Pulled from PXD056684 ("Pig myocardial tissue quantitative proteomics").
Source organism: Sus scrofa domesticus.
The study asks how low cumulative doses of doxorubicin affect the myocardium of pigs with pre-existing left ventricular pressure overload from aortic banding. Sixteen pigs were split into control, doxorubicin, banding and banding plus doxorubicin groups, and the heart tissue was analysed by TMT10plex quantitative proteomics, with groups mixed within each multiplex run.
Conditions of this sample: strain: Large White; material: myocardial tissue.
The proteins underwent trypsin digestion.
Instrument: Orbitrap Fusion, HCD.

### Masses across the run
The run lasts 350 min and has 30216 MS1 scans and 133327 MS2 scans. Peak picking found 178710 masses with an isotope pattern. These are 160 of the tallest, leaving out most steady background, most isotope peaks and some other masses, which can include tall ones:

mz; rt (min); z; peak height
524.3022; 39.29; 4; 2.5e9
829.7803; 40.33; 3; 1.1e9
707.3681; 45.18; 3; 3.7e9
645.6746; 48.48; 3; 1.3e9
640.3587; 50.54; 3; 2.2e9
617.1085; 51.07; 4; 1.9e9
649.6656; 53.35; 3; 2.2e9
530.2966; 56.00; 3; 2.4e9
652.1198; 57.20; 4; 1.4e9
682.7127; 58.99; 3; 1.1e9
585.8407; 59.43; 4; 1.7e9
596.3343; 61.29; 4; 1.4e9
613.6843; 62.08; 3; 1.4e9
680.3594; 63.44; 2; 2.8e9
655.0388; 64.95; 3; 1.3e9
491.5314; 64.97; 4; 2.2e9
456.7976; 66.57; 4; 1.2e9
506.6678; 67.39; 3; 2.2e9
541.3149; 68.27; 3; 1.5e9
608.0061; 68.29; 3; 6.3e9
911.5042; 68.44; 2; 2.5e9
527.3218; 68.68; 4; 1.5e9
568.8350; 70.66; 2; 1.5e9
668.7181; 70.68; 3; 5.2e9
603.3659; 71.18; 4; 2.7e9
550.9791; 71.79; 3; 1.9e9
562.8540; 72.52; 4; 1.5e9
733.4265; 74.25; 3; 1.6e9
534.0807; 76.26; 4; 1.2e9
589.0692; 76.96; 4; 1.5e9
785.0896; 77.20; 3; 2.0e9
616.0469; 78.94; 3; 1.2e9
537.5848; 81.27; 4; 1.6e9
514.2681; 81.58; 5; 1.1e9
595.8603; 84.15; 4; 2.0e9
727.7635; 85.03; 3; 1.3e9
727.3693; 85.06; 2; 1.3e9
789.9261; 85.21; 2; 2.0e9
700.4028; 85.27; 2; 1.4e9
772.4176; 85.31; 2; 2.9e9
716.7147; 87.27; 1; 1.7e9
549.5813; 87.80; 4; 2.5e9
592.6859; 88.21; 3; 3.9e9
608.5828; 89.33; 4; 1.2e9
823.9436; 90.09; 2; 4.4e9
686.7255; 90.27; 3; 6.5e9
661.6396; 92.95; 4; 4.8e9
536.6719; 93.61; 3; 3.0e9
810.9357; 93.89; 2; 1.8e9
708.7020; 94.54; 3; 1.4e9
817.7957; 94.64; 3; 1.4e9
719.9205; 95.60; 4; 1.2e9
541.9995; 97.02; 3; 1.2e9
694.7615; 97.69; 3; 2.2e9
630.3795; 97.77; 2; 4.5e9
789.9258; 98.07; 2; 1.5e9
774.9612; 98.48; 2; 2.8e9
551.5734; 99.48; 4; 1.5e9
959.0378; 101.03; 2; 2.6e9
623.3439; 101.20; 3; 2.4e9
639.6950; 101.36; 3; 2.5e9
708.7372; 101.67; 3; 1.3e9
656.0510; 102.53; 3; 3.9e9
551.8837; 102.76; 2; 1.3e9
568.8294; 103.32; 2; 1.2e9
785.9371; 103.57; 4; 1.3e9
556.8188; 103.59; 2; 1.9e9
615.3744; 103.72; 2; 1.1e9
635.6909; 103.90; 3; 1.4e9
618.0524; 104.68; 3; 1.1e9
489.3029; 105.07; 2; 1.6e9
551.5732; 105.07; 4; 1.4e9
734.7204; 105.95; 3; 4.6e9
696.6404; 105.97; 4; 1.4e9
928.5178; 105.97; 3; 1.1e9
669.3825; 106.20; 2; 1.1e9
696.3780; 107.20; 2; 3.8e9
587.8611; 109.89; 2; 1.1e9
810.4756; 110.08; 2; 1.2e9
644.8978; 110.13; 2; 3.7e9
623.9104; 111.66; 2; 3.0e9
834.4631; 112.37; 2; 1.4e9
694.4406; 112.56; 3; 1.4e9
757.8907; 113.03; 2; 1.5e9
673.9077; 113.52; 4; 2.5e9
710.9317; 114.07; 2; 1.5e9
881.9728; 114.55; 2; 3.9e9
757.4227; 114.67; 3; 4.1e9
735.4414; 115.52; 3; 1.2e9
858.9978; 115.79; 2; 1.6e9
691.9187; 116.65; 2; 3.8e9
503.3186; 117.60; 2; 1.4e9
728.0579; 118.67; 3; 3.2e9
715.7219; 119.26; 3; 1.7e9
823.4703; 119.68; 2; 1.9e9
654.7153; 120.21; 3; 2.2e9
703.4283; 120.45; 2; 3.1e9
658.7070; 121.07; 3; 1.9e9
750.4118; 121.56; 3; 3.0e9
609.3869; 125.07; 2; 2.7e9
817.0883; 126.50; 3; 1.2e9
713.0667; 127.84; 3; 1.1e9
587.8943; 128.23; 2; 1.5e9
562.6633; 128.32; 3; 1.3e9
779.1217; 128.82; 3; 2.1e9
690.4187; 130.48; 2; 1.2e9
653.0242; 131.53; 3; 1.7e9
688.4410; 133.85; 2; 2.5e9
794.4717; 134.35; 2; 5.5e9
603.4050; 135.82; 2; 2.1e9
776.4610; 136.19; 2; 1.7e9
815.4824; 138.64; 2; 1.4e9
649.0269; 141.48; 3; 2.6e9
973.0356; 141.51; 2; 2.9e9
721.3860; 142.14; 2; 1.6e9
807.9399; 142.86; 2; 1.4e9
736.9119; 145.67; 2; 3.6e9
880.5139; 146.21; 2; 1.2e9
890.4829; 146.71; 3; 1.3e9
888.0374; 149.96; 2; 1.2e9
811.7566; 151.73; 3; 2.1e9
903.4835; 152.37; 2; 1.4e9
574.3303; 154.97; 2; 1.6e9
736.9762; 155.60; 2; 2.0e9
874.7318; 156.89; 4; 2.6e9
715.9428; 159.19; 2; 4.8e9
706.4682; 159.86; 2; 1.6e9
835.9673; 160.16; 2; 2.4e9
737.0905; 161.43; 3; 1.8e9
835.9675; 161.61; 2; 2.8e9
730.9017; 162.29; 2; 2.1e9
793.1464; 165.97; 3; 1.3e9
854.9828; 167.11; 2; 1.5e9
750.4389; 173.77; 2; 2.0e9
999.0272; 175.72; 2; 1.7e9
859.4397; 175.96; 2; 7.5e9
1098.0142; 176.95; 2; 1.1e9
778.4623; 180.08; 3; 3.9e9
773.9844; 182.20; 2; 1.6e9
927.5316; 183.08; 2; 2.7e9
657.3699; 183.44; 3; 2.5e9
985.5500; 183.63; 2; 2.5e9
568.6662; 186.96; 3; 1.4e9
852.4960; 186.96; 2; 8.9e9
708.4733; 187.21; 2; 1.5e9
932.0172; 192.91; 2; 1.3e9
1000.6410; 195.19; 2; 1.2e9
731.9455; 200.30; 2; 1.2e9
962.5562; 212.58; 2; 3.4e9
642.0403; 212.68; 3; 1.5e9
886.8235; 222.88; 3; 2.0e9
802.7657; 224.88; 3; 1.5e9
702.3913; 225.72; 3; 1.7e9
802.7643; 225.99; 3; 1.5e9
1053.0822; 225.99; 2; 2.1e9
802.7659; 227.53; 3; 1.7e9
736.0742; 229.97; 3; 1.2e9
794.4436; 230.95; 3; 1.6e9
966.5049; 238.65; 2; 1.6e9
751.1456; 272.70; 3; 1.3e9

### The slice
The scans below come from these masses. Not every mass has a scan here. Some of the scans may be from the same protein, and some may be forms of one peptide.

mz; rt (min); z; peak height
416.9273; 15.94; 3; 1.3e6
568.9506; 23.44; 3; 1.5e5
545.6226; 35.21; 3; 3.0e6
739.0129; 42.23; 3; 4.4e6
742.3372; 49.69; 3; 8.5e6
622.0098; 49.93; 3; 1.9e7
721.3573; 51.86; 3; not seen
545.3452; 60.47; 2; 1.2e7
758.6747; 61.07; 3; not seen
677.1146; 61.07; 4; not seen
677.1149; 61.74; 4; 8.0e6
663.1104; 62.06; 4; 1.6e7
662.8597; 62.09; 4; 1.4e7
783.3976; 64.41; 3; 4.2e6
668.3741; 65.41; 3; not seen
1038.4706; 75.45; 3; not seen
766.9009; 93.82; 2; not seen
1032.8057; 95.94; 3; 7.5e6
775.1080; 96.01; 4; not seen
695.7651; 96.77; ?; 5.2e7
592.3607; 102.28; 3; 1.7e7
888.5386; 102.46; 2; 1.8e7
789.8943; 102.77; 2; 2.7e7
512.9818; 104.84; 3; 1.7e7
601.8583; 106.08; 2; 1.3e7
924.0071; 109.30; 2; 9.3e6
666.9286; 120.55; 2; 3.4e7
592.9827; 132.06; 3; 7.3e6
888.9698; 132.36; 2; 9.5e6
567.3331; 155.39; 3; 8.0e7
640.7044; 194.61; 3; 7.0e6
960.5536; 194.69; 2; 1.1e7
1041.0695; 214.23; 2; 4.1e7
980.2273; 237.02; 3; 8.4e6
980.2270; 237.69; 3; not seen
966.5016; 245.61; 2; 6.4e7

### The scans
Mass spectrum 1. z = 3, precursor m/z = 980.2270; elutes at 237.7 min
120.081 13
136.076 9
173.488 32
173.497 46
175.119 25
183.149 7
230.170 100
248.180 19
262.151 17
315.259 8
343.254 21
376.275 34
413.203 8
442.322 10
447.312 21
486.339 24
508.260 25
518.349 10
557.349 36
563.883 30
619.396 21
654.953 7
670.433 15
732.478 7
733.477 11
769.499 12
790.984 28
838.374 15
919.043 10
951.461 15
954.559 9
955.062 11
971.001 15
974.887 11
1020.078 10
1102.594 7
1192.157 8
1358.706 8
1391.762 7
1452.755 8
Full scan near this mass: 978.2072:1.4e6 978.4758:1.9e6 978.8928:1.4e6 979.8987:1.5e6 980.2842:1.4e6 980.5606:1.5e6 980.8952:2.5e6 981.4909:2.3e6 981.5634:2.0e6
Peptide: (+229.16)-LVDIVK(+229.16)PLEDQQAMLGEDVVLR - 99%
Protein: non-specific serine/threonine protein kinase (A0A8D1NFF7)
Labelled peaks: y1 at 175.119, cleaved tag at 230.170, a1 at 315.259, b1 at 343.254, b2 at 442.322, y4 at 486.339, b3 at 557.349, b6++ at 563.883, b4 at 670.433, b9++ at 733.477, b5 at 769.499, b10++ at 790.984, b12++ at 919.043, b13++ at 954.559, b13++ 13C at 955.062, b14++ at 1020.078, y10 at 1102.594, y12 at 1358.706

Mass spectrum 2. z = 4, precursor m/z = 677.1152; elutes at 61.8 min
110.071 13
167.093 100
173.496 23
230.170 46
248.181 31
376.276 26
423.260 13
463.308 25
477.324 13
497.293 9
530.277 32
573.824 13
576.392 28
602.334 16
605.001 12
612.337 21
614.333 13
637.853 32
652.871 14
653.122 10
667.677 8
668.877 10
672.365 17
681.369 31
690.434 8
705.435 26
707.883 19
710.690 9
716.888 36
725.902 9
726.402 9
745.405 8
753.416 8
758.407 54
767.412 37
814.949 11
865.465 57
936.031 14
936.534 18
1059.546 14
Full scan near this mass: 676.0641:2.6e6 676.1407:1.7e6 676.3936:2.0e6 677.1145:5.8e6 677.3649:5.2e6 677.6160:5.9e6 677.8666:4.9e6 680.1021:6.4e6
Peptide: (+229.16)-K(+229.16)EEATEGASATLH(+57.02)C(+57.02)ELSK(+229.16) - 90%
Protein: non-specific serine/threonine protein kinase (A0A8D1NFF7)
Labelled peaks: imm. H at 110.071, cleaved tag at 230.170, y1 at 376.276, b3++ at 423.260, y2 at 463.308, y6++ at 530.277, b6++ at 573.824, y3 at 576.392, b7++ at 602.334, b13+++ at 614.333, b8++ at 637.853, b14+++ at 667.677, b9-H2O++ at 672.365, b9++ at 681.369, y4 at 705.435, b10-H2O++ at 707.883, b15+++ at 710.690, b10++ at 716.888, b11-H2O++ at 758.407, b11++ at 767.412, b12-H2O++ at 814.949, y5 at 865.465, y6 at 1059.546

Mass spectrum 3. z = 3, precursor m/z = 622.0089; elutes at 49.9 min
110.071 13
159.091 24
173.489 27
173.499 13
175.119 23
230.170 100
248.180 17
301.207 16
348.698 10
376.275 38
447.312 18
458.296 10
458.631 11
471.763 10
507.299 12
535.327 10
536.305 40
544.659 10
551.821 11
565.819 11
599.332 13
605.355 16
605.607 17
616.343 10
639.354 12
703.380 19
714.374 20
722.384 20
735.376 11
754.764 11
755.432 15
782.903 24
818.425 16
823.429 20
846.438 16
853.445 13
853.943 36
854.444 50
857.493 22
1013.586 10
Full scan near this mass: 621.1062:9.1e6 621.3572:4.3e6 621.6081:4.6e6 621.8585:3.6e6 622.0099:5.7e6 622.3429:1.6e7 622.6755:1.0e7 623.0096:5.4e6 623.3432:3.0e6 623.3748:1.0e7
Peptide: (+229.16)-TERPAASVTWC(+57.02)K(+229.16) - 90%
Protein: non-specific serine/threonine protein kinase (A0A8D1NFF7)
Labelled peaks: imm. W at 159.091, cleaved tag at 230.170, b4-NH3++ at 348.698, y1 at 376.275, b7++ at 471.763, y2 at 536.305, b3-NH3 at 599.332, y3 at 722.384, y4 at 823.429

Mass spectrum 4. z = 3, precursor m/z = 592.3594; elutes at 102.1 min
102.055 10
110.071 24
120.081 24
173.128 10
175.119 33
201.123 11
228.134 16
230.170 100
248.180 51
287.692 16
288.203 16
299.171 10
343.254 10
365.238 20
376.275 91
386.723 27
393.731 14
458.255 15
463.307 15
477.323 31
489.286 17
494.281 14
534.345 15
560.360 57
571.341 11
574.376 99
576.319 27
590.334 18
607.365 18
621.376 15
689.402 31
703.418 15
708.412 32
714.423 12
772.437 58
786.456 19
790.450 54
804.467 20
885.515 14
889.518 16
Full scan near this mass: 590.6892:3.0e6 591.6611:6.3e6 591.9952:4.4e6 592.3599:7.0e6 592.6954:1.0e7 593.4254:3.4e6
Peptide: (+229.16)-TSASLTVQALPTK(+229.16) - 98%
Protein: non-specific serine/threonine protein kinase (A0A8D1NFF7)
Labelled peaks: int(SL-CO) at 173.128, int(SL) at 201.123, int(VQ) at 228.134, cleaved tag at 230.170, y3++ at 287.692, int(VQA) at 299.171, y1 at 376.275, y2 at 477.323, b3 at 489.286, y3 at 574.376, b4 at 576.319, b5 at 689.402, y12-NH3++ at 714.423, b6-H2O at 772.437, b6 at 790.450, b7 at 889.518

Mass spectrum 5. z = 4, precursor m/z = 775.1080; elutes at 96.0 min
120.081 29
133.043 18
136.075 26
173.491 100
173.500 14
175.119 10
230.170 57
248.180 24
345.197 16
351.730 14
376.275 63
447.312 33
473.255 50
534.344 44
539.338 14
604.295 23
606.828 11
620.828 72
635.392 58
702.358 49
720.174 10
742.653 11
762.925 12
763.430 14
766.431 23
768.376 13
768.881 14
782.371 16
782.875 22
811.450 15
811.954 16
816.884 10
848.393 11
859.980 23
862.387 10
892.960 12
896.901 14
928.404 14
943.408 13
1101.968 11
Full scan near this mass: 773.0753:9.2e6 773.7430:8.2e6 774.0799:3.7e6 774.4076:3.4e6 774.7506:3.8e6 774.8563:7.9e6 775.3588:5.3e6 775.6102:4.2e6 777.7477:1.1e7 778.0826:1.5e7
Peptide: (+229.16)-DLRPQDTGQYC(+57.02)C(+57.02)C(+57.02)FGDQMTSAK(+229.16) as its M+1 isotope - 99%
Protein: non-specific serine/threonine protein kinase (A0A8D1NFF7)
Labelled peaks: imm. F at 120.081, imm. C(cam) at 133.043, imm. Y at 136.075, cleaved tag at 230.170, b1 at 345.197, y1 at 376.275, y2 at 447.312, y3 at 534.344, b9++ at 620.828, y4 at 635.392, b10++ at 702.358, y5 at 766.431, b11++ at 782.371, b11++ 13C at 782.875, b12++ at 862.387, b16++ at 1101.968

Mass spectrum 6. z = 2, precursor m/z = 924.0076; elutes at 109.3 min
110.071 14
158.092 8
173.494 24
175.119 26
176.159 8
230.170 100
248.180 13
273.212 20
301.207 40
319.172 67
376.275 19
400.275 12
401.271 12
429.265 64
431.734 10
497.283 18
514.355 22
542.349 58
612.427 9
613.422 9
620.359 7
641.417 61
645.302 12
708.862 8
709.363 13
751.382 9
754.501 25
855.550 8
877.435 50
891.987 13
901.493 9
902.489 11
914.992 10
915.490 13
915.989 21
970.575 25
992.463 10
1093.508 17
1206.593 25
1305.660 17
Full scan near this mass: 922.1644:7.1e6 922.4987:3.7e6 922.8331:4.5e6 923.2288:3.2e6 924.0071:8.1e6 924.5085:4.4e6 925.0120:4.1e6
Peptide: (+229.16)-AQLVITDTTLQDSGR - 99%
Protein: non-specific serine/threonine protein kinase (A0A8D1NFF7)
Labelled peaks: y1-NH3 at 158.092, y1 at 175.119, cleaved tag at 230.170, a1 at 273.212, b1 at 301.207, y3 at 319.172, a2 at 401.271, b2 at 429.265, a3 at 514.355, b3 at 542.349, a4 at 613.422, b4 at 641.417, b5 at 754.501, b6 at 855.550, y8 at 877.435, precursor-H2O++ at 914.992, precursor-NH3++ at 915.490, precursor-NH3++ 13C at 915.989, b7 at 970.575, y9 at 992.463, y10 at 1093.508, y11 at 1206.593, y12 at 1305.660

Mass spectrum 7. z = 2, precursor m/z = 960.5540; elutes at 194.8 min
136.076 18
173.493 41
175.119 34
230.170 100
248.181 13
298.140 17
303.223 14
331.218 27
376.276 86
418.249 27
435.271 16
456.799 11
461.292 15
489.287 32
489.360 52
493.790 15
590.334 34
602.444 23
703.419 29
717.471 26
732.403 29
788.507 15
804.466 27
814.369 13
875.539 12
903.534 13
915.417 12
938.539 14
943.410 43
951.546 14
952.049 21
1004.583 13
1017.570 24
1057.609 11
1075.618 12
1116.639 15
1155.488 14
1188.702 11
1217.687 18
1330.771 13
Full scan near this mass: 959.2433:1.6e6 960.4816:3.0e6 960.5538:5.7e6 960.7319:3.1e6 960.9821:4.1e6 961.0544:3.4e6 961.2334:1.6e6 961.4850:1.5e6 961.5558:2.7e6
Peptide: (+229.16)-TSATLTVTALPAEFIR - 99%
Protein: non-specific serine/threonine protein kinase (A0A8D1NFF7)
Labelled peaks: y1 at 175.119, cleaved tag at 230.170, int(PAE) at 298.140, a1 at 303.223, b1 at 331.218, b2 at 418.249, y3 at 435.271, a3 at 461.292, b3 at 489.287, b4 at 590.334, b5 at 703.419, y6 at 732.403, b6 at 804.466, a7 at 875.539, b7 at 903.534, precursor-H2O++ at 951.546, precursor-NH3++ at 952.049, b8 at 1004.583, y9 at 1017.570, b9-H2O at 1057.609, b9 at 1075.618, y10 at 1116.639, b10 at 1188.702, y11 at 1217.687, y12 at 1330.771

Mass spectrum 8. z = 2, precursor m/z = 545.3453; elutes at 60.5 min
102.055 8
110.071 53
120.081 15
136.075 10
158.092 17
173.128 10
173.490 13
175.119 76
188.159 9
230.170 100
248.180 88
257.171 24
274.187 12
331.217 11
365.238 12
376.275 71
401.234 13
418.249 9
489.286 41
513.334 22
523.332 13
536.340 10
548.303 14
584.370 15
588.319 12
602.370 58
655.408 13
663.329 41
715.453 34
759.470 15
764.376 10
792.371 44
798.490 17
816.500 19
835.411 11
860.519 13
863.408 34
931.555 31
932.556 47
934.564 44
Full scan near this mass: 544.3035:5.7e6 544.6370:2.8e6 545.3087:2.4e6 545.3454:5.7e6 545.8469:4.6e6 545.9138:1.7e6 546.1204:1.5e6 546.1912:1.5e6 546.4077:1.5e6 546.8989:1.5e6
Peptide: (+229.16)-TSAILTVR - 99%
Protein: non-specific serine/threonine protein kinase (A0A8D1NFF7)
Labelled peaks: y1-NH3 at 158.092, y1 at 175.119, cleaved tag at 230.170, y2 at 274.187, b1 at 331.217, b2 at 418.249, b3 at 489.286, precursor-H2O++ at 536.340, b4 at 602.370, y6-NH3 at 655.408, b5 at 715.453, y7 at 759.470, b6-H2O at 798.490, b6 at 816.500
Another precursor seems to contribute: (+229.16)-GNFDEALAAHK(+229.16) (3+), giving y1 at 376.275, b2 at 401.234, y2 at 513.334, b3 at 548.303, y3 at 584.370, b4 at 663.329, b5 at 792.371, b6 at 863.408

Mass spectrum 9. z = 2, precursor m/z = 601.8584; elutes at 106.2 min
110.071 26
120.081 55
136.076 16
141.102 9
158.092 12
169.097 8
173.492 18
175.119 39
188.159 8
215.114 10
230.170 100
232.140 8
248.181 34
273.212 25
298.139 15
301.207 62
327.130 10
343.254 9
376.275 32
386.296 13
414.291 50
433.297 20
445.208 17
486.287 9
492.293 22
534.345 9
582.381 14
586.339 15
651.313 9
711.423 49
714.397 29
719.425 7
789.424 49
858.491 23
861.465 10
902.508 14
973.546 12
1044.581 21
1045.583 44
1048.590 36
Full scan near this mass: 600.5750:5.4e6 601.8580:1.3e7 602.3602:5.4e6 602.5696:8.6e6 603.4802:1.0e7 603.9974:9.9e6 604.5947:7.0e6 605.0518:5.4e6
Peptide: (+229.16)-ALPAEFIGR - 99%
Protein: non-specific serine/threonine protein kinase (A0A8D1NFF7)
Labelled peaks: imm. F at 120.081, int(PA-CO) at 141.102, y1-NH3 at 158.092, int(PA) at 169.097, y1 at 175.119, y2-NH3 at 215.114, cleaved tag at 230.170, y2 at 232.140, a1 at 273.212, int(PAE) at 298.139, b1 at 301.207, a2 at 386.296, b2 at 414.291, int(PAEF) at 445.208, y4 at 492.293, b4 at 582.381, b5 at 711.423, y7 at 789.424, b6 at 858.491, y8 at 902.508

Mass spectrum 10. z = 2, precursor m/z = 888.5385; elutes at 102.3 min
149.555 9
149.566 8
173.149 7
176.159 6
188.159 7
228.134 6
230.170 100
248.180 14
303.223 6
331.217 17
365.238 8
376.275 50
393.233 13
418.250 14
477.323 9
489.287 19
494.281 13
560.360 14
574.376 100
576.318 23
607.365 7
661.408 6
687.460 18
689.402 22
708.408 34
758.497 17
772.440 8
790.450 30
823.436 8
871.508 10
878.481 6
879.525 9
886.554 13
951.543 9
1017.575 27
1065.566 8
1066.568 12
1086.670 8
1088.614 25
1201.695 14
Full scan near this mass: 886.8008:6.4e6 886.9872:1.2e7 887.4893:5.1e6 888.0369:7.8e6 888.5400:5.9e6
Peptide: (+229.16)-TSASLTVQALPTK(+229.16) as its M+1 isotope - 99%
Protein: non-specific serine/threonine protein kinase (A0A8D1NFF7)
Labelled peaks: int(VQ) at 228.134, cleaved tag at 230.170, a1 at 303.223, b1 at 331.217, y1 at 376.275, b2 at 418.250, y2 at 477.323, b3 at 489.287, y3 at 574.376, b4 at 576.318, a5 at 661.408, y4 at 687.460, b5 at 689.402, y5 at 758.497, b6-H2O at 772.440, b6 at 790.450, b7-H2O at 871.508, precursor-NH3++ at 879.525, y6 at 886.554, b8 at 1017.575, y8 at 1086.670, b9 at 1088.614, b10 at 1201.695

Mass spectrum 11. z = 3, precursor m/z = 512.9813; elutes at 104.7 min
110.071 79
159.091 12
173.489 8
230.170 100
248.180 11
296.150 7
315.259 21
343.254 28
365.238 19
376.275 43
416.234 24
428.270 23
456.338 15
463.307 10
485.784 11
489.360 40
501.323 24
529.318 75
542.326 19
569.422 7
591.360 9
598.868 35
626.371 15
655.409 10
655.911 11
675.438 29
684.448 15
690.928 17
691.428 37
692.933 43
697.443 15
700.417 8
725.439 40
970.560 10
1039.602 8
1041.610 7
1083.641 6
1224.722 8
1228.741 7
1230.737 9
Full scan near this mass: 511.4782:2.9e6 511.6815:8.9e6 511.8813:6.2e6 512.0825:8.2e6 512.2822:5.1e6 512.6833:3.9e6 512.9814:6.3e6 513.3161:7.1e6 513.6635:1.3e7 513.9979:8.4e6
Peptide: (+229.16)-EGIPVHWLK(+229.16) - 99%
Protein: non-specific serine/threonine protein kinase (A0A8D1NFF7)
Labelled peaks: imm. H at 110.071, imm. W at 159.091, cleaved tag at 230.170, y1 at 376.275, b2 at 416.234, y2 at 489.360, a3 at 501.323, b3 at 529.318, b4 at 626.371, y3 at 675.438, a5 at 697.443, b5 at 725.439

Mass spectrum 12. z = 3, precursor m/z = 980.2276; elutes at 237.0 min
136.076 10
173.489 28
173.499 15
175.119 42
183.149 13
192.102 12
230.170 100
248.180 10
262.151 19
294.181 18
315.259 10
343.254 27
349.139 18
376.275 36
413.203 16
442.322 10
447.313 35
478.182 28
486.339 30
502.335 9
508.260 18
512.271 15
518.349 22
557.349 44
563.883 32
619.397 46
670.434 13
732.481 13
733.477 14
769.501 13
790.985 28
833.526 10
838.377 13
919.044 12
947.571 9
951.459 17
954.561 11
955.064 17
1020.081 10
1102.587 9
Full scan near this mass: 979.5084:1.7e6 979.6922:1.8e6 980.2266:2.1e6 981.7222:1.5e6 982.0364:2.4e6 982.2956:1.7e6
Same precursor as scan 1. Shared peaks include scan 1's b9++, b10++, b12++, b13++, b14++, y1, y4 and y10.
Peptide: (+229.16)-LVDIVK(+229.16)PLEDQQAMLGEDVVLR - 99%
Protein: non-specific serine/threonine protein kinase (A0A8D1NFF7)
Labelled peaks: y1 at 175.119, cleaved tag at 230.170, a1 at 315.259, b1 at 343.254, b2 at 442.322, y4 at 486.339, b3 at 557.349, b6++ at 563.883, b4 at 670.434, b9++ at 733.477, b5 at 769.501, b10++ at 790.985, b12++ at 919.044, b13++ at 954.561, b13++ 13C at 955.064, b14++ at 1020.081, y10 at 1102.587

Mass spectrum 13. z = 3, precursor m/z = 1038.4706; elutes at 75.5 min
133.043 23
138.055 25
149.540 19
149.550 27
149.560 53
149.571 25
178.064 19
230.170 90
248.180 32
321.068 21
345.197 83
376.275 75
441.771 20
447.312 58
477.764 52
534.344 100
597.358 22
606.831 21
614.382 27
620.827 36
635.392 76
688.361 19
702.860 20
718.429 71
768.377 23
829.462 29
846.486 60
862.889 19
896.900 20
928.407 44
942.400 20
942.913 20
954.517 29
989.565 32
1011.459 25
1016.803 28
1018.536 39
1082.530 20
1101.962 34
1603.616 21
Peptide: (+229.16)-DLRPQDTGQYC(+57.02)C(+57.02)C(+57.02)FGDQM(+15.99)TSAK(+229.16) as its M+1 isotope - 99%
Protein: non-specific serine/threonine protein kinase (A0A8D1NFF7)
Labelled peaks: imm. C(cam) at 133.043, cleaved tag at 230.170, int(C(+57.02)C(+57.02)) at 321.068, b1 at 345.197, y1 at 376.275, y2 at 447.312, b6++ at 477.764, y3 at 534.344, b3-NH3 at 597.358, b3 at 614.382, b9++ at 620.827, y4 at 635.392, y5-CH4SO at 718.429, y6-CH4SO at 846.486, b13++ at 942.400, b6 at 954.517, precursor-CH4SO+++ at 1016.803, y8-CH4SO at 1018.536, y8 at 1082.530, b16++ at 1101.962

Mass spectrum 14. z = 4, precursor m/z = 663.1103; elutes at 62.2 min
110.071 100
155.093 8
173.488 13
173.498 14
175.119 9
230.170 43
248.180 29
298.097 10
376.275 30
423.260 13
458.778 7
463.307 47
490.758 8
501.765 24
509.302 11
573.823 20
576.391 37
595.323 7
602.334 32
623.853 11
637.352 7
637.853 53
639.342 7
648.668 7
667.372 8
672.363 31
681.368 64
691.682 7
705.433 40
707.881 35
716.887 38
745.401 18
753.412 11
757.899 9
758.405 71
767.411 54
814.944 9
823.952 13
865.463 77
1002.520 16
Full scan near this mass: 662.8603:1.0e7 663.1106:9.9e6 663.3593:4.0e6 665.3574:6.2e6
Peptide: (+229.16)-K(+229.16)EEATEGASATLHC(+57.02)ELSK(+229.16) as its M+1 isotope - 99%
Protein: non-specific serine/threonine protein kinase (A0A8D1NFF7)
Labelled peaks: imm. H at 110.071, cleaved tag at 230.170, int(HC(+57.02)) at 298.097, y1 at 376.275, b3++ at 423.260, b4++ at 458.778, y2 at 463.307, y6++ at 501.765, b5++ at 509.302, b6++ at 573.823, y3 at 576.391, b13+++ at 595.323, b7++ at 602.334, b8++ at 637.853, b14+++ at 648.668, b9-H2O++ at 672.363, b9++ at 681.368, b15+++ at 691.682, y4 at 705.433, b10-H2O++ at 707.881, b10++ at 716.887, b11-H2O++ at 758.405, b11++ at 767.411, b12-H2O++ at 814.944, b12++ at 823.952, y5 at 865.463, y6 at 1002.520

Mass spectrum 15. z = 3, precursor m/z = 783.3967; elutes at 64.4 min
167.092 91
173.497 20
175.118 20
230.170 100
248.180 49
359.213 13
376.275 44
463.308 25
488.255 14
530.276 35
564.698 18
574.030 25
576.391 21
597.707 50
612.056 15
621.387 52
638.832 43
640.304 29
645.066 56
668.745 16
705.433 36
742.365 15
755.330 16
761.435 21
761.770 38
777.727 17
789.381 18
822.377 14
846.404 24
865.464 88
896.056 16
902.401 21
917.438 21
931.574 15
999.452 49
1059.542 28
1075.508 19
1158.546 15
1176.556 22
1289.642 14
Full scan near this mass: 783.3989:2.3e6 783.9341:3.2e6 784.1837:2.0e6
Against scan 2, this peptide measures about 357.26 Da lighter. Shared peaks include scan 2's y1, y2, y3, y4, y5, y6 and y6++.
Peptide: (+229.16)-EEATEGASATLH(+57.02)C(+57.02)ELSK(+229.16) - 90%
Protein: non-specific serine/threonine protein kinase (A0A8D1NFF7)
Labelled peaks: cleaved tag at 230.170, b1 at 359.213, y1 at 376.275, y2 at 463.308, b2 at 488.255, y6++ at 530.276, y3 at 576.391, y4 at 705.433, b12++ at 742.365, precursor-NH3+++ at 777.727, b5 at 789.381, b13++ at 822.377, b6 at 846.404, y5 at 865.464, b7 at 917.438, y6 at 1059.542, b9 at 1075.508, b10-H2O at 1158.546, b10 at 1176.556, b11 at 1289.642

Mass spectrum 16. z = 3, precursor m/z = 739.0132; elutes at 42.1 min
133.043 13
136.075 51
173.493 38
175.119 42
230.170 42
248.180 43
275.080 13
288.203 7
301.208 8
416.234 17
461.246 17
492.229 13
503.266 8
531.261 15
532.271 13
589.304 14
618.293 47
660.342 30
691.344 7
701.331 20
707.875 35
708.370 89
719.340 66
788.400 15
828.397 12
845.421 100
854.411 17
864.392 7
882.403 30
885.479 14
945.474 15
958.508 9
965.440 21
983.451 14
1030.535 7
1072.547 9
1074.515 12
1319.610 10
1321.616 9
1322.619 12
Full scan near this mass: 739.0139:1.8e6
Peptide: (+229.16)-ADSDTYTC(+57.02)NIGQAQSQAR - 99%
Protein: non-specific serine/threonine protein kinase (A0A8D1NFF7)
Labelled peaks: imm. C(cam) at 133.043, imm. Y at 136.075, y1 at 175.119, cleaved tag at 230.170, int(C(+57.02)N) at 275.080, b1 at 301.208, b2 at 416.234, y4 at 461.246, b3 at 503.266, y5 at 589.304, b4 at 618.293, y6 at 660.342, a5 at 691.344, b5-H2O at 701.331, b5 at 719.340, y7 at 788.400, y8-NH3 at 828.397, y8 at 845.421, a6 at 854.411, b6-H2O at 864.392, b6 at 882.403, y9 at 958.508, b7-H2O at 965.440, b7 at 983.451, y10 at 1072.547

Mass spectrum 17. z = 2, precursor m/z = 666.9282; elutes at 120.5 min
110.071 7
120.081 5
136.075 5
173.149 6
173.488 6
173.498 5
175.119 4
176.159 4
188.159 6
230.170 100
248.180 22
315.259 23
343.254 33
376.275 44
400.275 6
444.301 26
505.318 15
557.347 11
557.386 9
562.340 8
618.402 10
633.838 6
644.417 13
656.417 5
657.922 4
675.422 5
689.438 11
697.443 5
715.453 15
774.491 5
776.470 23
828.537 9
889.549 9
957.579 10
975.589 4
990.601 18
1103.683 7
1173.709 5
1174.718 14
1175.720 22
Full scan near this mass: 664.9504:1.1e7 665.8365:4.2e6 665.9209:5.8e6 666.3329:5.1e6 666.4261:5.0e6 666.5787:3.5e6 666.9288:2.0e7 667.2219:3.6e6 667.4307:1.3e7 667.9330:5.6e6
Peptide: (+229.16)-LTISALEK(+229.16) - 99%
Protein: non-specific serine/threonine protein kinase (A0A8D1NFF7)
Labelled peaks: cleaved tag at 230.170, a1 at 315.259, b1 at 343.254, y1 at 376.275, b2 at 444.301, y2 at 505.318, b3 at 557.386, y3 at 618.402, b4 at 644.417, precursor-H2O++ at 657.922, y4 at 689.438, b5-H2O at 697.443, b5 at 715.453, y5 at 776.470, b6 at 828.537, y6 at 889.549, b7 at 957.579, y7 at 990.601
Another precursor seems to contribute: (+229.16)-IVDVIGEK(+229.16) (2+), giving b3 at 557.347, y3 at 562.340, b4 at 656.417, y4 at 675.422, y5 at 774.491

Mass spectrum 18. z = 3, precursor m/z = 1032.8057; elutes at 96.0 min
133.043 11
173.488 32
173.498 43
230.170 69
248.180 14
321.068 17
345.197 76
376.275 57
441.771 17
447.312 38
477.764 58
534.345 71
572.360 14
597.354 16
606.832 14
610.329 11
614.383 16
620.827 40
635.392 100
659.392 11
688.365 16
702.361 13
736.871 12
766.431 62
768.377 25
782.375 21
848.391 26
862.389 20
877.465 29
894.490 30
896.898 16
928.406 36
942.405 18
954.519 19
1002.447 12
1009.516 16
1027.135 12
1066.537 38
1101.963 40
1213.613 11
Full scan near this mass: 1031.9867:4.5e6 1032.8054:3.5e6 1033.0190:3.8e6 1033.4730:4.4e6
Peptide: (+229.16)-DLRPQDTGQYC(+57.02)C(+57.02)C(+57.02)FGDQMTSAK(+229.16) - 99%
Protein: non-specific serine/threonine protein kinase (A0A8D1NFF7)
Labelled peaks: imm. C(cam) at 133.043, cleaved tag at 230.170, int(C(+57.02)C(+57.02)) at 321.068, b1 at 345.197, y1 at 376.275, y2 at 447.312, b6++ at 477.764, y3 at 534.345, b3-NH3 at 597.354, b3 at 614.383, b9++ at 620.827, y4 at 635.392, b10++ at 702.361, y5 at 766.431, b11++ at 782.375, b12++ at 862.389, y6-NH3 at 877.465, y6 at 894.490, b13++ at 942.405, b6 at 954.519, y7 at 1009.516, precursor-NH3+++ at 1027.135, y8 at 1066.537, b16++ at 1101.963, y9 at 1213.613

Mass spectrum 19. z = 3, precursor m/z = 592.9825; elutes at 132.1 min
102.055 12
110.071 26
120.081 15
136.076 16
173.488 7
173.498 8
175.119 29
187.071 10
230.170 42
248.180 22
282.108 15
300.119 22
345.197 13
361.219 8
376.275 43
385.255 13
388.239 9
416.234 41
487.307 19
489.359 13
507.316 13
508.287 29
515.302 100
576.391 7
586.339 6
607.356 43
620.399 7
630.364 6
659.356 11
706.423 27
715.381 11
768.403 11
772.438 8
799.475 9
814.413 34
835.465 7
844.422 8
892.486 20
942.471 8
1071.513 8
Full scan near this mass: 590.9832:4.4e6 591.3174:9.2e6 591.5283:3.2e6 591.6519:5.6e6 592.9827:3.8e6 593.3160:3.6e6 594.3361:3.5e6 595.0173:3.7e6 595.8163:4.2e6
Peptide: (+229.16)-DAVPSDAGEVVFSVR - 99%
Protein: non-specific serine/threonine protein kinase (A0A8D1NFF7)
Labelled peaks: imm. E at 102.055, imm. F at 120.081, y1 at 175.119, int(DA) at 187.071, cleaved tag at 230.170, int(PSD-H2O) at 282.108, int(PSD) at 300.119, b1 at 345.197, y3 at 361.219, a2 at 388.239, b2 at 416.234, a3 at 487.307, y4 at 508.287, b3 at 515.302, y5 at 607.356, y6 at 706.423, b6 at 814.413, y7 at 835.465, y8 at 892.486, b8 at 942.471, b9 at 1071.513
Another precursor seems to contribute: (+229.16)-ENLEEEAIIMK(+229.16) (3+), giving y1 at 376.275, y2 at 507.316, b3 at 586.339, y3 at 620.399, b4 at 715.381, b5 at 844.422

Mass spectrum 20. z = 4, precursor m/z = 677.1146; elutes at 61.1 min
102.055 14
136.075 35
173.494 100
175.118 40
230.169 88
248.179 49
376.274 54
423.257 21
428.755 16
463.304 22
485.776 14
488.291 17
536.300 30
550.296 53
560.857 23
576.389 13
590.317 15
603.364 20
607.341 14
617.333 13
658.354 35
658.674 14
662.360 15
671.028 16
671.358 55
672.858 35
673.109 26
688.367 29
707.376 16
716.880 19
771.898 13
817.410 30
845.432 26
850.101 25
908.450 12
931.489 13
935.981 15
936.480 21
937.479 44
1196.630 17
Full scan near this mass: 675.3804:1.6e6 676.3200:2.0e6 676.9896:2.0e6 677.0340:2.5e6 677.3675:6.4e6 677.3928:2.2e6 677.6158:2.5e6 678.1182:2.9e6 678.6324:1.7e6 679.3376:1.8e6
Peptide: (+229.16)-K(+229.16)EEATEGASATLH(+57.02)C(+57.02)ELSK(+229.16) - 35%
Protein: non-specific serine/threonine protein kinase (A0A8D1NFF7), if the peptide is right
Labelled peaks: imm. E at 102.055, cleaved tag at 230.169, y1 at 376.274, b3++ at 423.257, y2 at 463.304, y3 at 576.389, y9++ at 672.858, b10++ at 716.880

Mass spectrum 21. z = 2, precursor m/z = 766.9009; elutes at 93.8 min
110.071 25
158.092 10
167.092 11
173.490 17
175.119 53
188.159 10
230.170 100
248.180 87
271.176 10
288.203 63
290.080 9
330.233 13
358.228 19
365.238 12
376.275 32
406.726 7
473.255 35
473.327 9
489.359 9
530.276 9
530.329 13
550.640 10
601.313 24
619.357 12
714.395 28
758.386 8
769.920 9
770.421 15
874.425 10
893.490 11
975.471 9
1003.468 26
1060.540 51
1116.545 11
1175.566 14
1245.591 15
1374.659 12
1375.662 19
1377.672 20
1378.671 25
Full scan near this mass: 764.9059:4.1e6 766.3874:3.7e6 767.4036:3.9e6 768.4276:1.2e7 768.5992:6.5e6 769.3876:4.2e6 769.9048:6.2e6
Peptide: (+229.16)-QDGALC(+57.02)ELEIR - 99%
Protein: non-specific serine/threonine protein kinase (A0A8D1NFF7)
Labelled peaks: y1-NH3 at 158.092, y1 at 175.119, cleaved tag at 230.170, y2-NH3 at 271.176, y2 at 288.203, int(C(+57.02)E) at 290.080, a1 at 330.233, b1 at 358.228, b2 at 473.255, b3 at 530.276, y4 at 530.329, b4 at 601.313, b5 at 714.395, precursor-NH3++ at 758.386, b6 at 874.425, a7 at 975.471, b7 at 1003.468, y9 at 1060.540, b8 at 1116.545, y10 at 1175.566, b9 at 1245.591

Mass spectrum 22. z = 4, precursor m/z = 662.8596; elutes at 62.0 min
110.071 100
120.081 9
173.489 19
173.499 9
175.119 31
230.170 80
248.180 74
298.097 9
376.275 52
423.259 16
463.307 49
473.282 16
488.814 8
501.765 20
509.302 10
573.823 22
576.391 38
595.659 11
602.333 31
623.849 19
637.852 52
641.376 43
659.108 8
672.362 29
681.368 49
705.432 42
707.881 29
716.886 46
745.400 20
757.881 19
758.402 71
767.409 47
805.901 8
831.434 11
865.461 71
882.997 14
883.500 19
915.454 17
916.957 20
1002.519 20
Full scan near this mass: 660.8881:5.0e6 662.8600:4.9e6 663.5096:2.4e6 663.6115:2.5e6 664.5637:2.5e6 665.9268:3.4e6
Compared with scan 2, the neutral mass is about 57.02 Da lighter. Shared peaks include scan 2's b9++, b10++, b11++, y1, y2, y3, y4 and y5. Shifted by that mass, divided by the ion's charge: scan 2's y6 to 1002.519, y6++ to 501.765.
Peptide: (+229.16)-K(+229.16)EEATEGASATLHC(+57.02)ELSK(+229.16) - 99%
Protein: non-specific serine/threonine protein kinase (A0A8D1NFF7)
Labelled peaks: imm. H at 110.071, cleaved tag at 230.170, int(HC(+57.02)) at 298.097, y1 at 376.275, b3++ at 423.259, y2 at 463.307, y6++ at 501.765, b5++ at 509.302, b6++ at 573.823, y3 at 576.391, b7++ at 602.333, b8++ at 637.852, b9-H2O++ at 672.362, b9++ at 681.368, y4 at 705.432, b10-H2O++ at 707.881, b10++ at 716.886, b11++ at 767.409, y5 at 865.461, y6 at 1002.519

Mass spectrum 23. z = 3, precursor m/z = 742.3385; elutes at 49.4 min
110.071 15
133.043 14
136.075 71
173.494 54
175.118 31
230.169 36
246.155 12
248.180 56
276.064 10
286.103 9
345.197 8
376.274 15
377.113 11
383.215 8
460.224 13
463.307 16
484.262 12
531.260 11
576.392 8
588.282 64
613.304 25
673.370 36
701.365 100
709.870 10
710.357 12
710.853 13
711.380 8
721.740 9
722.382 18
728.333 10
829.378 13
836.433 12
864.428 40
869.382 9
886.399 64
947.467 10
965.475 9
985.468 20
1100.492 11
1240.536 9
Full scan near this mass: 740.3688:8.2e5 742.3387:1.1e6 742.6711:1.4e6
Peptide: (+229.16)-DDAGLYTC(+57.02)DVGTDETHAR - 99%
Protein: non-specific serine/threonine protein kinase (A0A8D1NFF7)
Labelled peaks: imm. H at 110.071, imm. C(cam) at 133.043, imm. Y at 136.075, y1 at 175.118, cleaved tag at 230.169, y2 at 246.155, int(C(+57.02)D) at 276.064, b1 at 345.197, int(TC(+57.02)D) at 377.113, y3 at 383.215, b2 at 460.224, y4 at 484.262, b3 at 531.260, b4 at 588.282, y5 at 613.304, a5 at 673.370, b5 at 701.365, y6 at 728.333, y7 at 829.378, a6 at 836.433, b6 at 864.428, y8 at 886.399, b7-H2O at 947.467, b7 at 965.475, y9 at 985.468, y10 at 1100.492, b9 at 1240.536

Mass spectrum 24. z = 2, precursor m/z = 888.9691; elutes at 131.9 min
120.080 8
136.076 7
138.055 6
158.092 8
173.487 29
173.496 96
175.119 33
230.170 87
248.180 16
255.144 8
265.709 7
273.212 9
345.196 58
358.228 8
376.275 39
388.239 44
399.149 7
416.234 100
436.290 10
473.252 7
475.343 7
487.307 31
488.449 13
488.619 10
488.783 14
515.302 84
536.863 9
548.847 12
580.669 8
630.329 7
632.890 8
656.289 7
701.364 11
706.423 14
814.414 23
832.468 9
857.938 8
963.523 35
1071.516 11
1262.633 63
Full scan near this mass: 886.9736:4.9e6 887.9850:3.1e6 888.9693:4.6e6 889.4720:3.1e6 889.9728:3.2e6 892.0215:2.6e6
Same neutral mass as scan 19, in a different charge state and at about the same time. Shared peaks include scan 19's b1, b2, b3, b6, b9, y1 and y6.
Peptide: (+229.16)-DAVPSDAGEVVFSVR - 90%
Protein: non-specific serine/threonine protein kinase (A0A8D1NFF7)
Labelled peaks: imm. F at 120.080, y1-NH3 at 158.092, y1 at 175.119, cleaved tag at 230.170, b1 at 345.196, a2 at 388.239, b2 at 416.234, a3 at 487.307, b3 at 515.302, y6 at 706.423, b6 at 814.414, y9 at 963.523, b9 at 1071.516, y12 at 1262.633

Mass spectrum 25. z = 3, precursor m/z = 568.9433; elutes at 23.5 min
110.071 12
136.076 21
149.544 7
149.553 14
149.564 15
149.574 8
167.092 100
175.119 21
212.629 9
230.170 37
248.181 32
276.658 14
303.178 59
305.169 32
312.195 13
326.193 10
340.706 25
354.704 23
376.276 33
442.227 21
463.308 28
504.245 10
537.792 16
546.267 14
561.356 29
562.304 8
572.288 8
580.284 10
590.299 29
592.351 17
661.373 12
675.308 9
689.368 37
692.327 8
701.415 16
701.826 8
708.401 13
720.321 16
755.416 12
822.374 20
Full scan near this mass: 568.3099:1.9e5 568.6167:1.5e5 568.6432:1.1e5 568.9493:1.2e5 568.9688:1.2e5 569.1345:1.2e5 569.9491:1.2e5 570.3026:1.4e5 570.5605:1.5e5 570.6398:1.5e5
Peptide: (+229.16)-DSGTVH(+57.02)FEAGDQR - 90%
Protein: non-specific serine/threonine protein kinase (A0A8D1NFF7)
Labelled peaks: imm. H at 110.071, y1 at 175.119, cleaved tag at 230.170, y2 at 303.178, b6++ at 442.227, y5 at 546.267, a4 at 562.304, b4-H2O at 572.288, b8++ at 580.284, b4 at 590.299, a5 at 661.373, y6 at 675.308, b5 at 689.368, b11++ at 701.826, y7 at 822.374

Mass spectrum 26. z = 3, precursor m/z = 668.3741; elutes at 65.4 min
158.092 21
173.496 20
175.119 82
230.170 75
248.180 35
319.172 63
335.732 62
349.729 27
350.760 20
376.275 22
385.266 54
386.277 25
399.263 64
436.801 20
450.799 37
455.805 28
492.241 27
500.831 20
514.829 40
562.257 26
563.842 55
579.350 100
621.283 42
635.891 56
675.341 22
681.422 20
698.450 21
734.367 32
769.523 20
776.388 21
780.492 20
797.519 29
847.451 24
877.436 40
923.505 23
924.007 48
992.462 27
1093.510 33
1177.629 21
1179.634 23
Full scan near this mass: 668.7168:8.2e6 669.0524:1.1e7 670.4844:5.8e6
Against scan 6, this peptide measures about 156.10 Da heavier. The peaks in common include scan 6's y1, y3, y8, y9 and y10. Moved by the same mass: that scan's b3 to 698.450 (b4 here), b4 to 797.519 (b5 here).
Peptide: (+229.16)-RAQLVITDTTLQDSGR - 99%
Protein: non-specific serine/threonine protein kinase (A0A8D1NFF7)
Labelled peaks: y1-NH3 at 158.092, y1 at 175.119, cleaved tag at 230.170, y3 at 319.172, b4++ at 349.729, b5++ at 399.263, b6++ at 455.805, y5 at 562.257, b8++ at 563.842, y6 at 675.341, b4-NH3 at 681.422, b4 at 698.450, a5 at 769.523, y7 at 776.388, b5-NH3 at 780.492, b5 at 797.519, y8 at 877.436, y9 at 992.462, y10 at 1093.510
Another precursor seems to contribute: (+229.16)-K(+229.16)LAEQELIETSER (3+), giving y4 at 492.241, y5 at 621.283, y6 at 734.367, y7 at 847.451

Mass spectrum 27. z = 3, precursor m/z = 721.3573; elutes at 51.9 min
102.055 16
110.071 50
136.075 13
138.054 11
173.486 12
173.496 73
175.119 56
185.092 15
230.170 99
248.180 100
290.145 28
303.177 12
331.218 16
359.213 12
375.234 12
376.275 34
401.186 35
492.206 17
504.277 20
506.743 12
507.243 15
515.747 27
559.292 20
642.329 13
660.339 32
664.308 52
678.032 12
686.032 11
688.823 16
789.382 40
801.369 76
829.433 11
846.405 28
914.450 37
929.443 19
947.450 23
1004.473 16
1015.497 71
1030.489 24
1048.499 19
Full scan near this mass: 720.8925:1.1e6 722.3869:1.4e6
Peptide: (+229.16)-EEATEGTTVTLHC(+57.02)ELSR - 99%
Protein: non-specific serine/threonine protein kinase (A0A8D1NFF7)
Labelled peaks: imm. E at 102.055, imm. H at 110.071, y1 at 175.119, cleaved tag at 230.170, a1 at 331.218, b1 at 359.213, y3 at 375.234, y6++ at 401.186, y4 at 504.277, b3 at 559.292, b4-H2O at 642.329, b4 at 660.339, y5 at 664.308, b5 at 789.382, y6 at 801.369, b6 at 846.405, y7 at 914.450, b7-H2O at 929.443, b7 at 947.450, y8 at 1015.497, b8-H2O at 1030.489, b8 at 1048.499

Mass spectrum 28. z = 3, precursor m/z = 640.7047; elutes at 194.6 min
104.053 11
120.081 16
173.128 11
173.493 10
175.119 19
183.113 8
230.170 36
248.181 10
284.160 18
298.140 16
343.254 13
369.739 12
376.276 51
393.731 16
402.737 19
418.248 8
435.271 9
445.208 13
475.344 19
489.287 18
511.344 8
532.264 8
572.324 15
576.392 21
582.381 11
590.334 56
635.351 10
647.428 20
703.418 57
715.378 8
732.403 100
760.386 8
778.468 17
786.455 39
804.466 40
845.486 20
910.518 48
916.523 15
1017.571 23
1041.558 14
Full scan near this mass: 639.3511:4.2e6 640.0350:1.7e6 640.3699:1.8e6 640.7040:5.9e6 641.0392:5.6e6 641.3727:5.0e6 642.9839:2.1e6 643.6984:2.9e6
Same neutral mass as scan 7, in a different charge state and at about the same time. The peaks in common include scan 7's b3, b4, b5, b6, y1, y3, y6 and y9.
Peptide: (+229.16)-TSATLTVTALPAEFIR - 99%
Protein: non-specific serine/threonine protein kinase (A0A8D1NFF7)
Labelled peaks: imm. F at 120.081, y1 at 175.119, cleaved tag at 230.170, int(PAE) at 298.140, b2 at 418.248, y3 at 435.271, int(PAEF) at 445.208, b3 at 489.287, b4-H2O at 572.324, b4 at 590.334, y5 at 635.351, b5 at 703.418, y6-NH3 at 715.378, y6 at 732.403, b6-H2O at 786.455, b6 at 804.466, y7 at 845.486, y8 at 916.523, y9 at 1017.571

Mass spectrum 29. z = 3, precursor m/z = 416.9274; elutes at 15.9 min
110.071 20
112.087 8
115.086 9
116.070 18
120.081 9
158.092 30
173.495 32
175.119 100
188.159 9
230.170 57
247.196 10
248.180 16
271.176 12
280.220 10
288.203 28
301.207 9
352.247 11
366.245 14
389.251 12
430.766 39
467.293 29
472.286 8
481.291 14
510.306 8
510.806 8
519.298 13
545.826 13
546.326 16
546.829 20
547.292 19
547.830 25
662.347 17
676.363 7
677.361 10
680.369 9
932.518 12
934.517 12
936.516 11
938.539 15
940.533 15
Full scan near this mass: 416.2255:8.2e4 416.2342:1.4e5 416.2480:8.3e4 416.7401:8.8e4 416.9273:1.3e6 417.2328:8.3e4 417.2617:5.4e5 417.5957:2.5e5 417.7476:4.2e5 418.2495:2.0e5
Peptide: (+229.16)-K(+229.16)GSETLR - 99%
Protein: non-specific serine/threonine protein kinase (A0A8D1NFF7)
Labelled peaks: imm. R-NH3 at 112.087, y1-NH3 at 158.092, y1 at 175.119, cleaved tag at 230.170, y2-NH3 at 271.176, y2 at 288.203, b3++ at 366.245, y3 at 389.251, b4++ at 430.766, b5-H2O++ at 472.286, b5++ at 481.291, y6 at 662.347

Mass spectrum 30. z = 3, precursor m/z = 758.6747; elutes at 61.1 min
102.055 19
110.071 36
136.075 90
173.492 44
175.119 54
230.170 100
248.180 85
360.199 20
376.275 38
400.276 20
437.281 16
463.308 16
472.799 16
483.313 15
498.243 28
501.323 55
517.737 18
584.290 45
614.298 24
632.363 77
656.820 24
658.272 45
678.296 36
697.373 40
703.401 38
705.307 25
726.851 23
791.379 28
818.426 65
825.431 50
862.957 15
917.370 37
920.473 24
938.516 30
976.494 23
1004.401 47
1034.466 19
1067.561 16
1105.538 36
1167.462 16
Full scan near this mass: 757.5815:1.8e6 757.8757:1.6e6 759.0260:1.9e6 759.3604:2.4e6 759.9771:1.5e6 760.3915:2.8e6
Peptide: (+229.16)-GLTMADTGEYSC(+57.02)VC(+57.02)GHER as its M+2 isotope - 99%
Protein: non-specific serine/threonine protein kinase (A0A8D1NFF7)
Labelled peaks: imm. E at 102.055, imm. H at 110.071, imm. Y at 136.075, y1 at 175.119, cleaved tag at 230.170, b2 at 400.276, b3-H2O at 483.313, y4 at 498.243, b3 at 501.323, b4 at 632.363, y5 at 658.272, b5 at 703.401, b6 at 818.426, y7 at 917.370, b8 at 976.494, y8 at 1004.401, b9 at 1105.538, y9 at 1167.462

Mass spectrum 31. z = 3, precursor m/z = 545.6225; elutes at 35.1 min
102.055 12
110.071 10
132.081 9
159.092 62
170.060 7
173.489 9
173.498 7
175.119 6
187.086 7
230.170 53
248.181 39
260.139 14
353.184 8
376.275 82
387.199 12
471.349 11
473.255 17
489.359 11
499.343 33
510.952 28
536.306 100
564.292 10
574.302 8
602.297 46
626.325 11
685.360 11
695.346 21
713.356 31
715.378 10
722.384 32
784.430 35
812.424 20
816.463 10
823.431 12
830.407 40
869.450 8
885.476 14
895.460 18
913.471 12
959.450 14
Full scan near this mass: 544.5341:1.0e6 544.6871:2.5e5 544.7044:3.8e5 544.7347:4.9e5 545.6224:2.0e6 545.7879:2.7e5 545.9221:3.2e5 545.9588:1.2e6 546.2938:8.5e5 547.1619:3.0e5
Against scan 3, the neutral mass is about 229.16 Da lighter. Recurring here: scan 3's y1, y2, y3 and y4.
Peptide: TERPAASVTWC(+57.02)K(+229.16) - 99%
Protein: non-specific serine/threonine protein kinase (A0A8D1NFF7)
Labelled peaks: imm. E at 102.055, imm. W at 159.092, cleaved tag at 230.170, y3-NH3++ at 353.184, y1 at 376.275, b3 at 387.199, y2 at 536.306, b6 at 626.325, a7 at 685.360, b7-H2O at 695.346, b7 at 713.356, y3 at 722.384, a8 at 784.430, b8 at 812.424, y4 at 823.431, a9 at 885.476, b9-H2O at 895.460, b9 at 913.471

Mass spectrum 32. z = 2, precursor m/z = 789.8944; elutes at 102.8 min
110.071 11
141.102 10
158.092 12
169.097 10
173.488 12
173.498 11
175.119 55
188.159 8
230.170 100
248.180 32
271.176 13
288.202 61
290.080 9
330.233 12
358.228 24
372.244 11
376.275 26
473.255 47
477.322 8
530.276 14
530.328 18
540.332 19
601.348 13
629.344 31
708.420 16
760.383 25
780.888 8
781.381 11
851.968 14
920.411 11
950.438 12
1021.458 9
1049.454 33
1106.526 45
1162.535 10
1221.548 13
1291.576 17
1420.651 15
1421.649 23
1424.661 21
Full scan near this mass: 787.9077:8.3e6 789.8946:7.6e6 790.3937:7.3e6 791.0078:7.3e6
Peptide: (+229.16)-QDGVMC(+57.02)ELEIR - 99%
Protein: non-specific serine/threonine protein kinase (A0A8D1NFF7)
Labelled peaks: y1-NH3 at 158.092, y1 at 175.119, cleaved tag at 230.170, y2-NH3 at 271.176, y2 at 288.202, int(C(+57.02)E) at 290.080, a1 at 330.233, b1 at 358.228, b2 at 473.255, b3 at 530.276, y4 at 530.328, a4 at 601.348, b4 at 629.344, b5 at 760.383, precursor-H2O++ at 780.888, precursor-NH3++ at 781.381, b6 at 920.411, y7 at 950.438, a7 at 1021.458, b7 at 1049.454, y9 at 1106.526, b8 at 1162.535, y10 at 1221.548, b9 at 1291.576

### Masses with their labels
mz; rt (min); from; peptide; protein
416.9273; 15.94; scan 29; (+229.16)-K(+229.16)GSETLR; non-specific serine/threonine protein kinase (A0A8D1NFF7)
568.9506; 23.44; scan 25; (+229.16)-DSGTVH(+57.02)FEAGDQR; non-specific serine/threonine protein kinase (A0A8D1NFF7)
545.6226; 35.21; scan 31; TERPAASVTWC(+57.02)K(+229.16); non-specific serine/threonine protein kinase (A0A8D1NFF7)
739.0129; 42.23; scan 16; (+229.16)-ADSDTYTC(+57.02)NIGQAQSQAR; non-specific serine/threonine protein kinase (A0A8D1NFF7)
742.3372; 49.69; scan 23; (+229.16)-DDAGLYTC(+57.02)DVGTDETHAR; non-specific serine/threonine protein kinase (A0A8D1NFF7)
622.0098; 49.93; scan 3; (+229.16)-TERPAASVTWC(+57.02)K(+229.16); non-specific serine/threonine protein kinase (A0A8D1NFF7)
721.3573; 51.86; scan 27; (+229.16)-EEATEGTTVTLHC(+57.02)ELSR; non-specific serine/threonine protein kinase (A0A8D1NFF7)
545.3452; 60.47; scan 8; (+229.16)-TSAILTVR; non-specific serine/threonine protein kinase (A0A8D1NFF7)
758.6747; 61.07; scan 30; (+229.16)-GLTMADTGEYSC(+57.02)VC(+57.02)GHER as its M+2 isotope; non-specific serine/threonine protein kinase (A0A8D1NFF7)
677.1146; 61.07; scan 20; (+229.16)-K(+229.16)EEATEGASATLH(+57.02)C(+57.02)ELSK(+229.16) (only a guess); non-specific serine/threonine protein kinase (A0A8D1NFF7), if the peptide is right
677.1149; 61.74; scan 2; (+229.16)-K(+229.16)EEATEGASATLH(+57.02)C(+57.02)ELSK(+229.16); non-specific serine/threonine protein kinase (A0A8D1NFF7)
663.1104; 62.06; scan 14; (+229.16)-K(+229.16)EEATEGASATLHC(+57.02)ELSK(+229.16) as its M+1 isotope; non-specific serine/threonine protein kinase (A0A8D1NFF7)
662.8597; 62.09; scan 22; (+229.16)-K(+229.16)EEATEGASATLHC(+57.02)ELSK(+229.16); non-specific serine/threonine protein kinase (A0A8D1NFF7)
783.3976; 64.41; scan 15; (+229.16)-EEATEGASATLH(+57.02)C(+57.02)ELSK(+229.16); non-specific serine/threonine protein kinase (A0A8D1NFF7)
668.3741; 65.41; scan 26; (+229.16)-RAQLVITDTTLQDSGR; non-specific serine/threonine protein kinase (A0A8D1NFF7)
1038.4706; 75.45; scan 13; (+229.16)-DLRPQDTGQYC(+57.02)C(+57.02)C(+57.02)FGDQM(+15.99)TSAK(+229.16) as its M+1 isotope; non-specific serine/threonine protein kinase (A0A8D1NFF7)
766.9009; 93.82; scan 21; (+229.16)-QDGALC(+57.02)ELEIR; non-specific serine/threonine protein kinase (A0A8D1NFF7)
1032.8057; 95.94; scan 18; (+229.16)-DLRPQDTGQYC(+57.02)C(+57.02)C(+57.02)FGDQMTSAK(+229.16); non-specific serine/threonine protein kinase (A0A8D1NFF7)
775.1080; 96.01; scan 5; (+229.16)-DLRPQDTGQYC(+57.02)C(+57.02)C(+57.02)FGDQMTSAK(+229.16) as its M+1 isotope; non-specific serine/threonine protein kinase (A0A8D1NFF7)
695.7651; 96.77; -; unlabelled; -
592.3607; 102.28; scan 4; (+229.16)-TSASLTVQALPTK(+229.16); non-specific serine/threonine protein kinase (A0A8D1NFF7)
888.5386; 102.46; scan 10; (+229.16)-TSASLTVQALPTK(+229.16) as its M+1 isotope; non-specific serine/threonine protein kinase (A0A8D1NFF7)
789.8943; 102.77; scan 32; (+229.16)-QDGVMC(+57.02)ELEIR; non-specific serine/threonine protein kinase (A0A8D1NFF7)
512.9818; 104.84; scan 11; (+229.16)-EGIPVHWLK(+229.16); non-specific serine/threonine protein kinase (A0A8D1NFF7)
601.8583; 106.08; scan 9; (+229.16)-ALPAEFIGR; non-specific serine/threonine protein kinase (A0A8D1NFF7)
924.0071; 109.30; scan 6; (+229.16)-AQLVITDTTLQDSGR; non-specific serine/threonine protein kinase (A0A8D1NFF7)
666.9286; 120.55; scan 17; (+229.16)-LTISALEK(+229.16); non-specific serine/threonine protein kinase (A0A8D1NFF7)
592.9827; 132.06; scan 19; (+229.16)-DAVPSDAGEVVFSVR; non-specific serine/threonine protein kinase (A0A8D1NFF7)
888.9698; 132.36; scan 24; (+229.16)-DAVPSDAGEVVFSVR; non-specific serine/threonine protein kinase (A0A8D1NFF7)
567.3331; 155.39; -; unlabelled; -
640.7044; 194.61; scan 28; (+229.16)-TSATLTVTALPAEFIR; non-specific serine/threonine protein kinase (A0A8D1NFF7)
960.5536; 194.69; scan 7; (+229.16)-TSATLTVTALPAEFIR; non-specific serine/threonine protein kinase (A0A8D1NFF7)
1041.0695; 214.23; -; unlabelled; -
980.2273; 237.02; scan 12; (+229.16)-LVDIVK(+229.16)PLEDQQAMLGEDVVLR; non-specific serine/threonine protein kinase (A0A8D1NFF7)
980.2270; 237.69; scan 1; (+229.16)-LVDIVK(+229.16)PLEDQQAMLGEDVVLR; non-specific serine/threonine protein kinase (A0A8D1NFF7)
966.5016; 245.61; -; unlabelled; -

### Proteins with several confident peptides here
- Scans 1, 2, 3, 4, 5, 6, 7, 8, 9, 10, 11, 12, 13, 14, 15, 16, 17, 18, 19, 21, 22, 23, 24, 25, 26, 27, 28, 29, 30, 31 and 32: 22 peptides of non-specific serine/threonine protein kinase (A0A8D1NFF7). These scans cover residues 3038-3055, 3125-3139, 3153-3174, 3180-3188, 3266-3277, 3299-3324, 3399-3411, 3476-3491, 3572-3593, 3598-3606, 3678-3693, 3737-3747, 3766-3778, 3786-3802, 3810-3816, 3825-3853, 3873-3890 and 4015-4022 of its 7155 residues. Scan 20 may belong here too.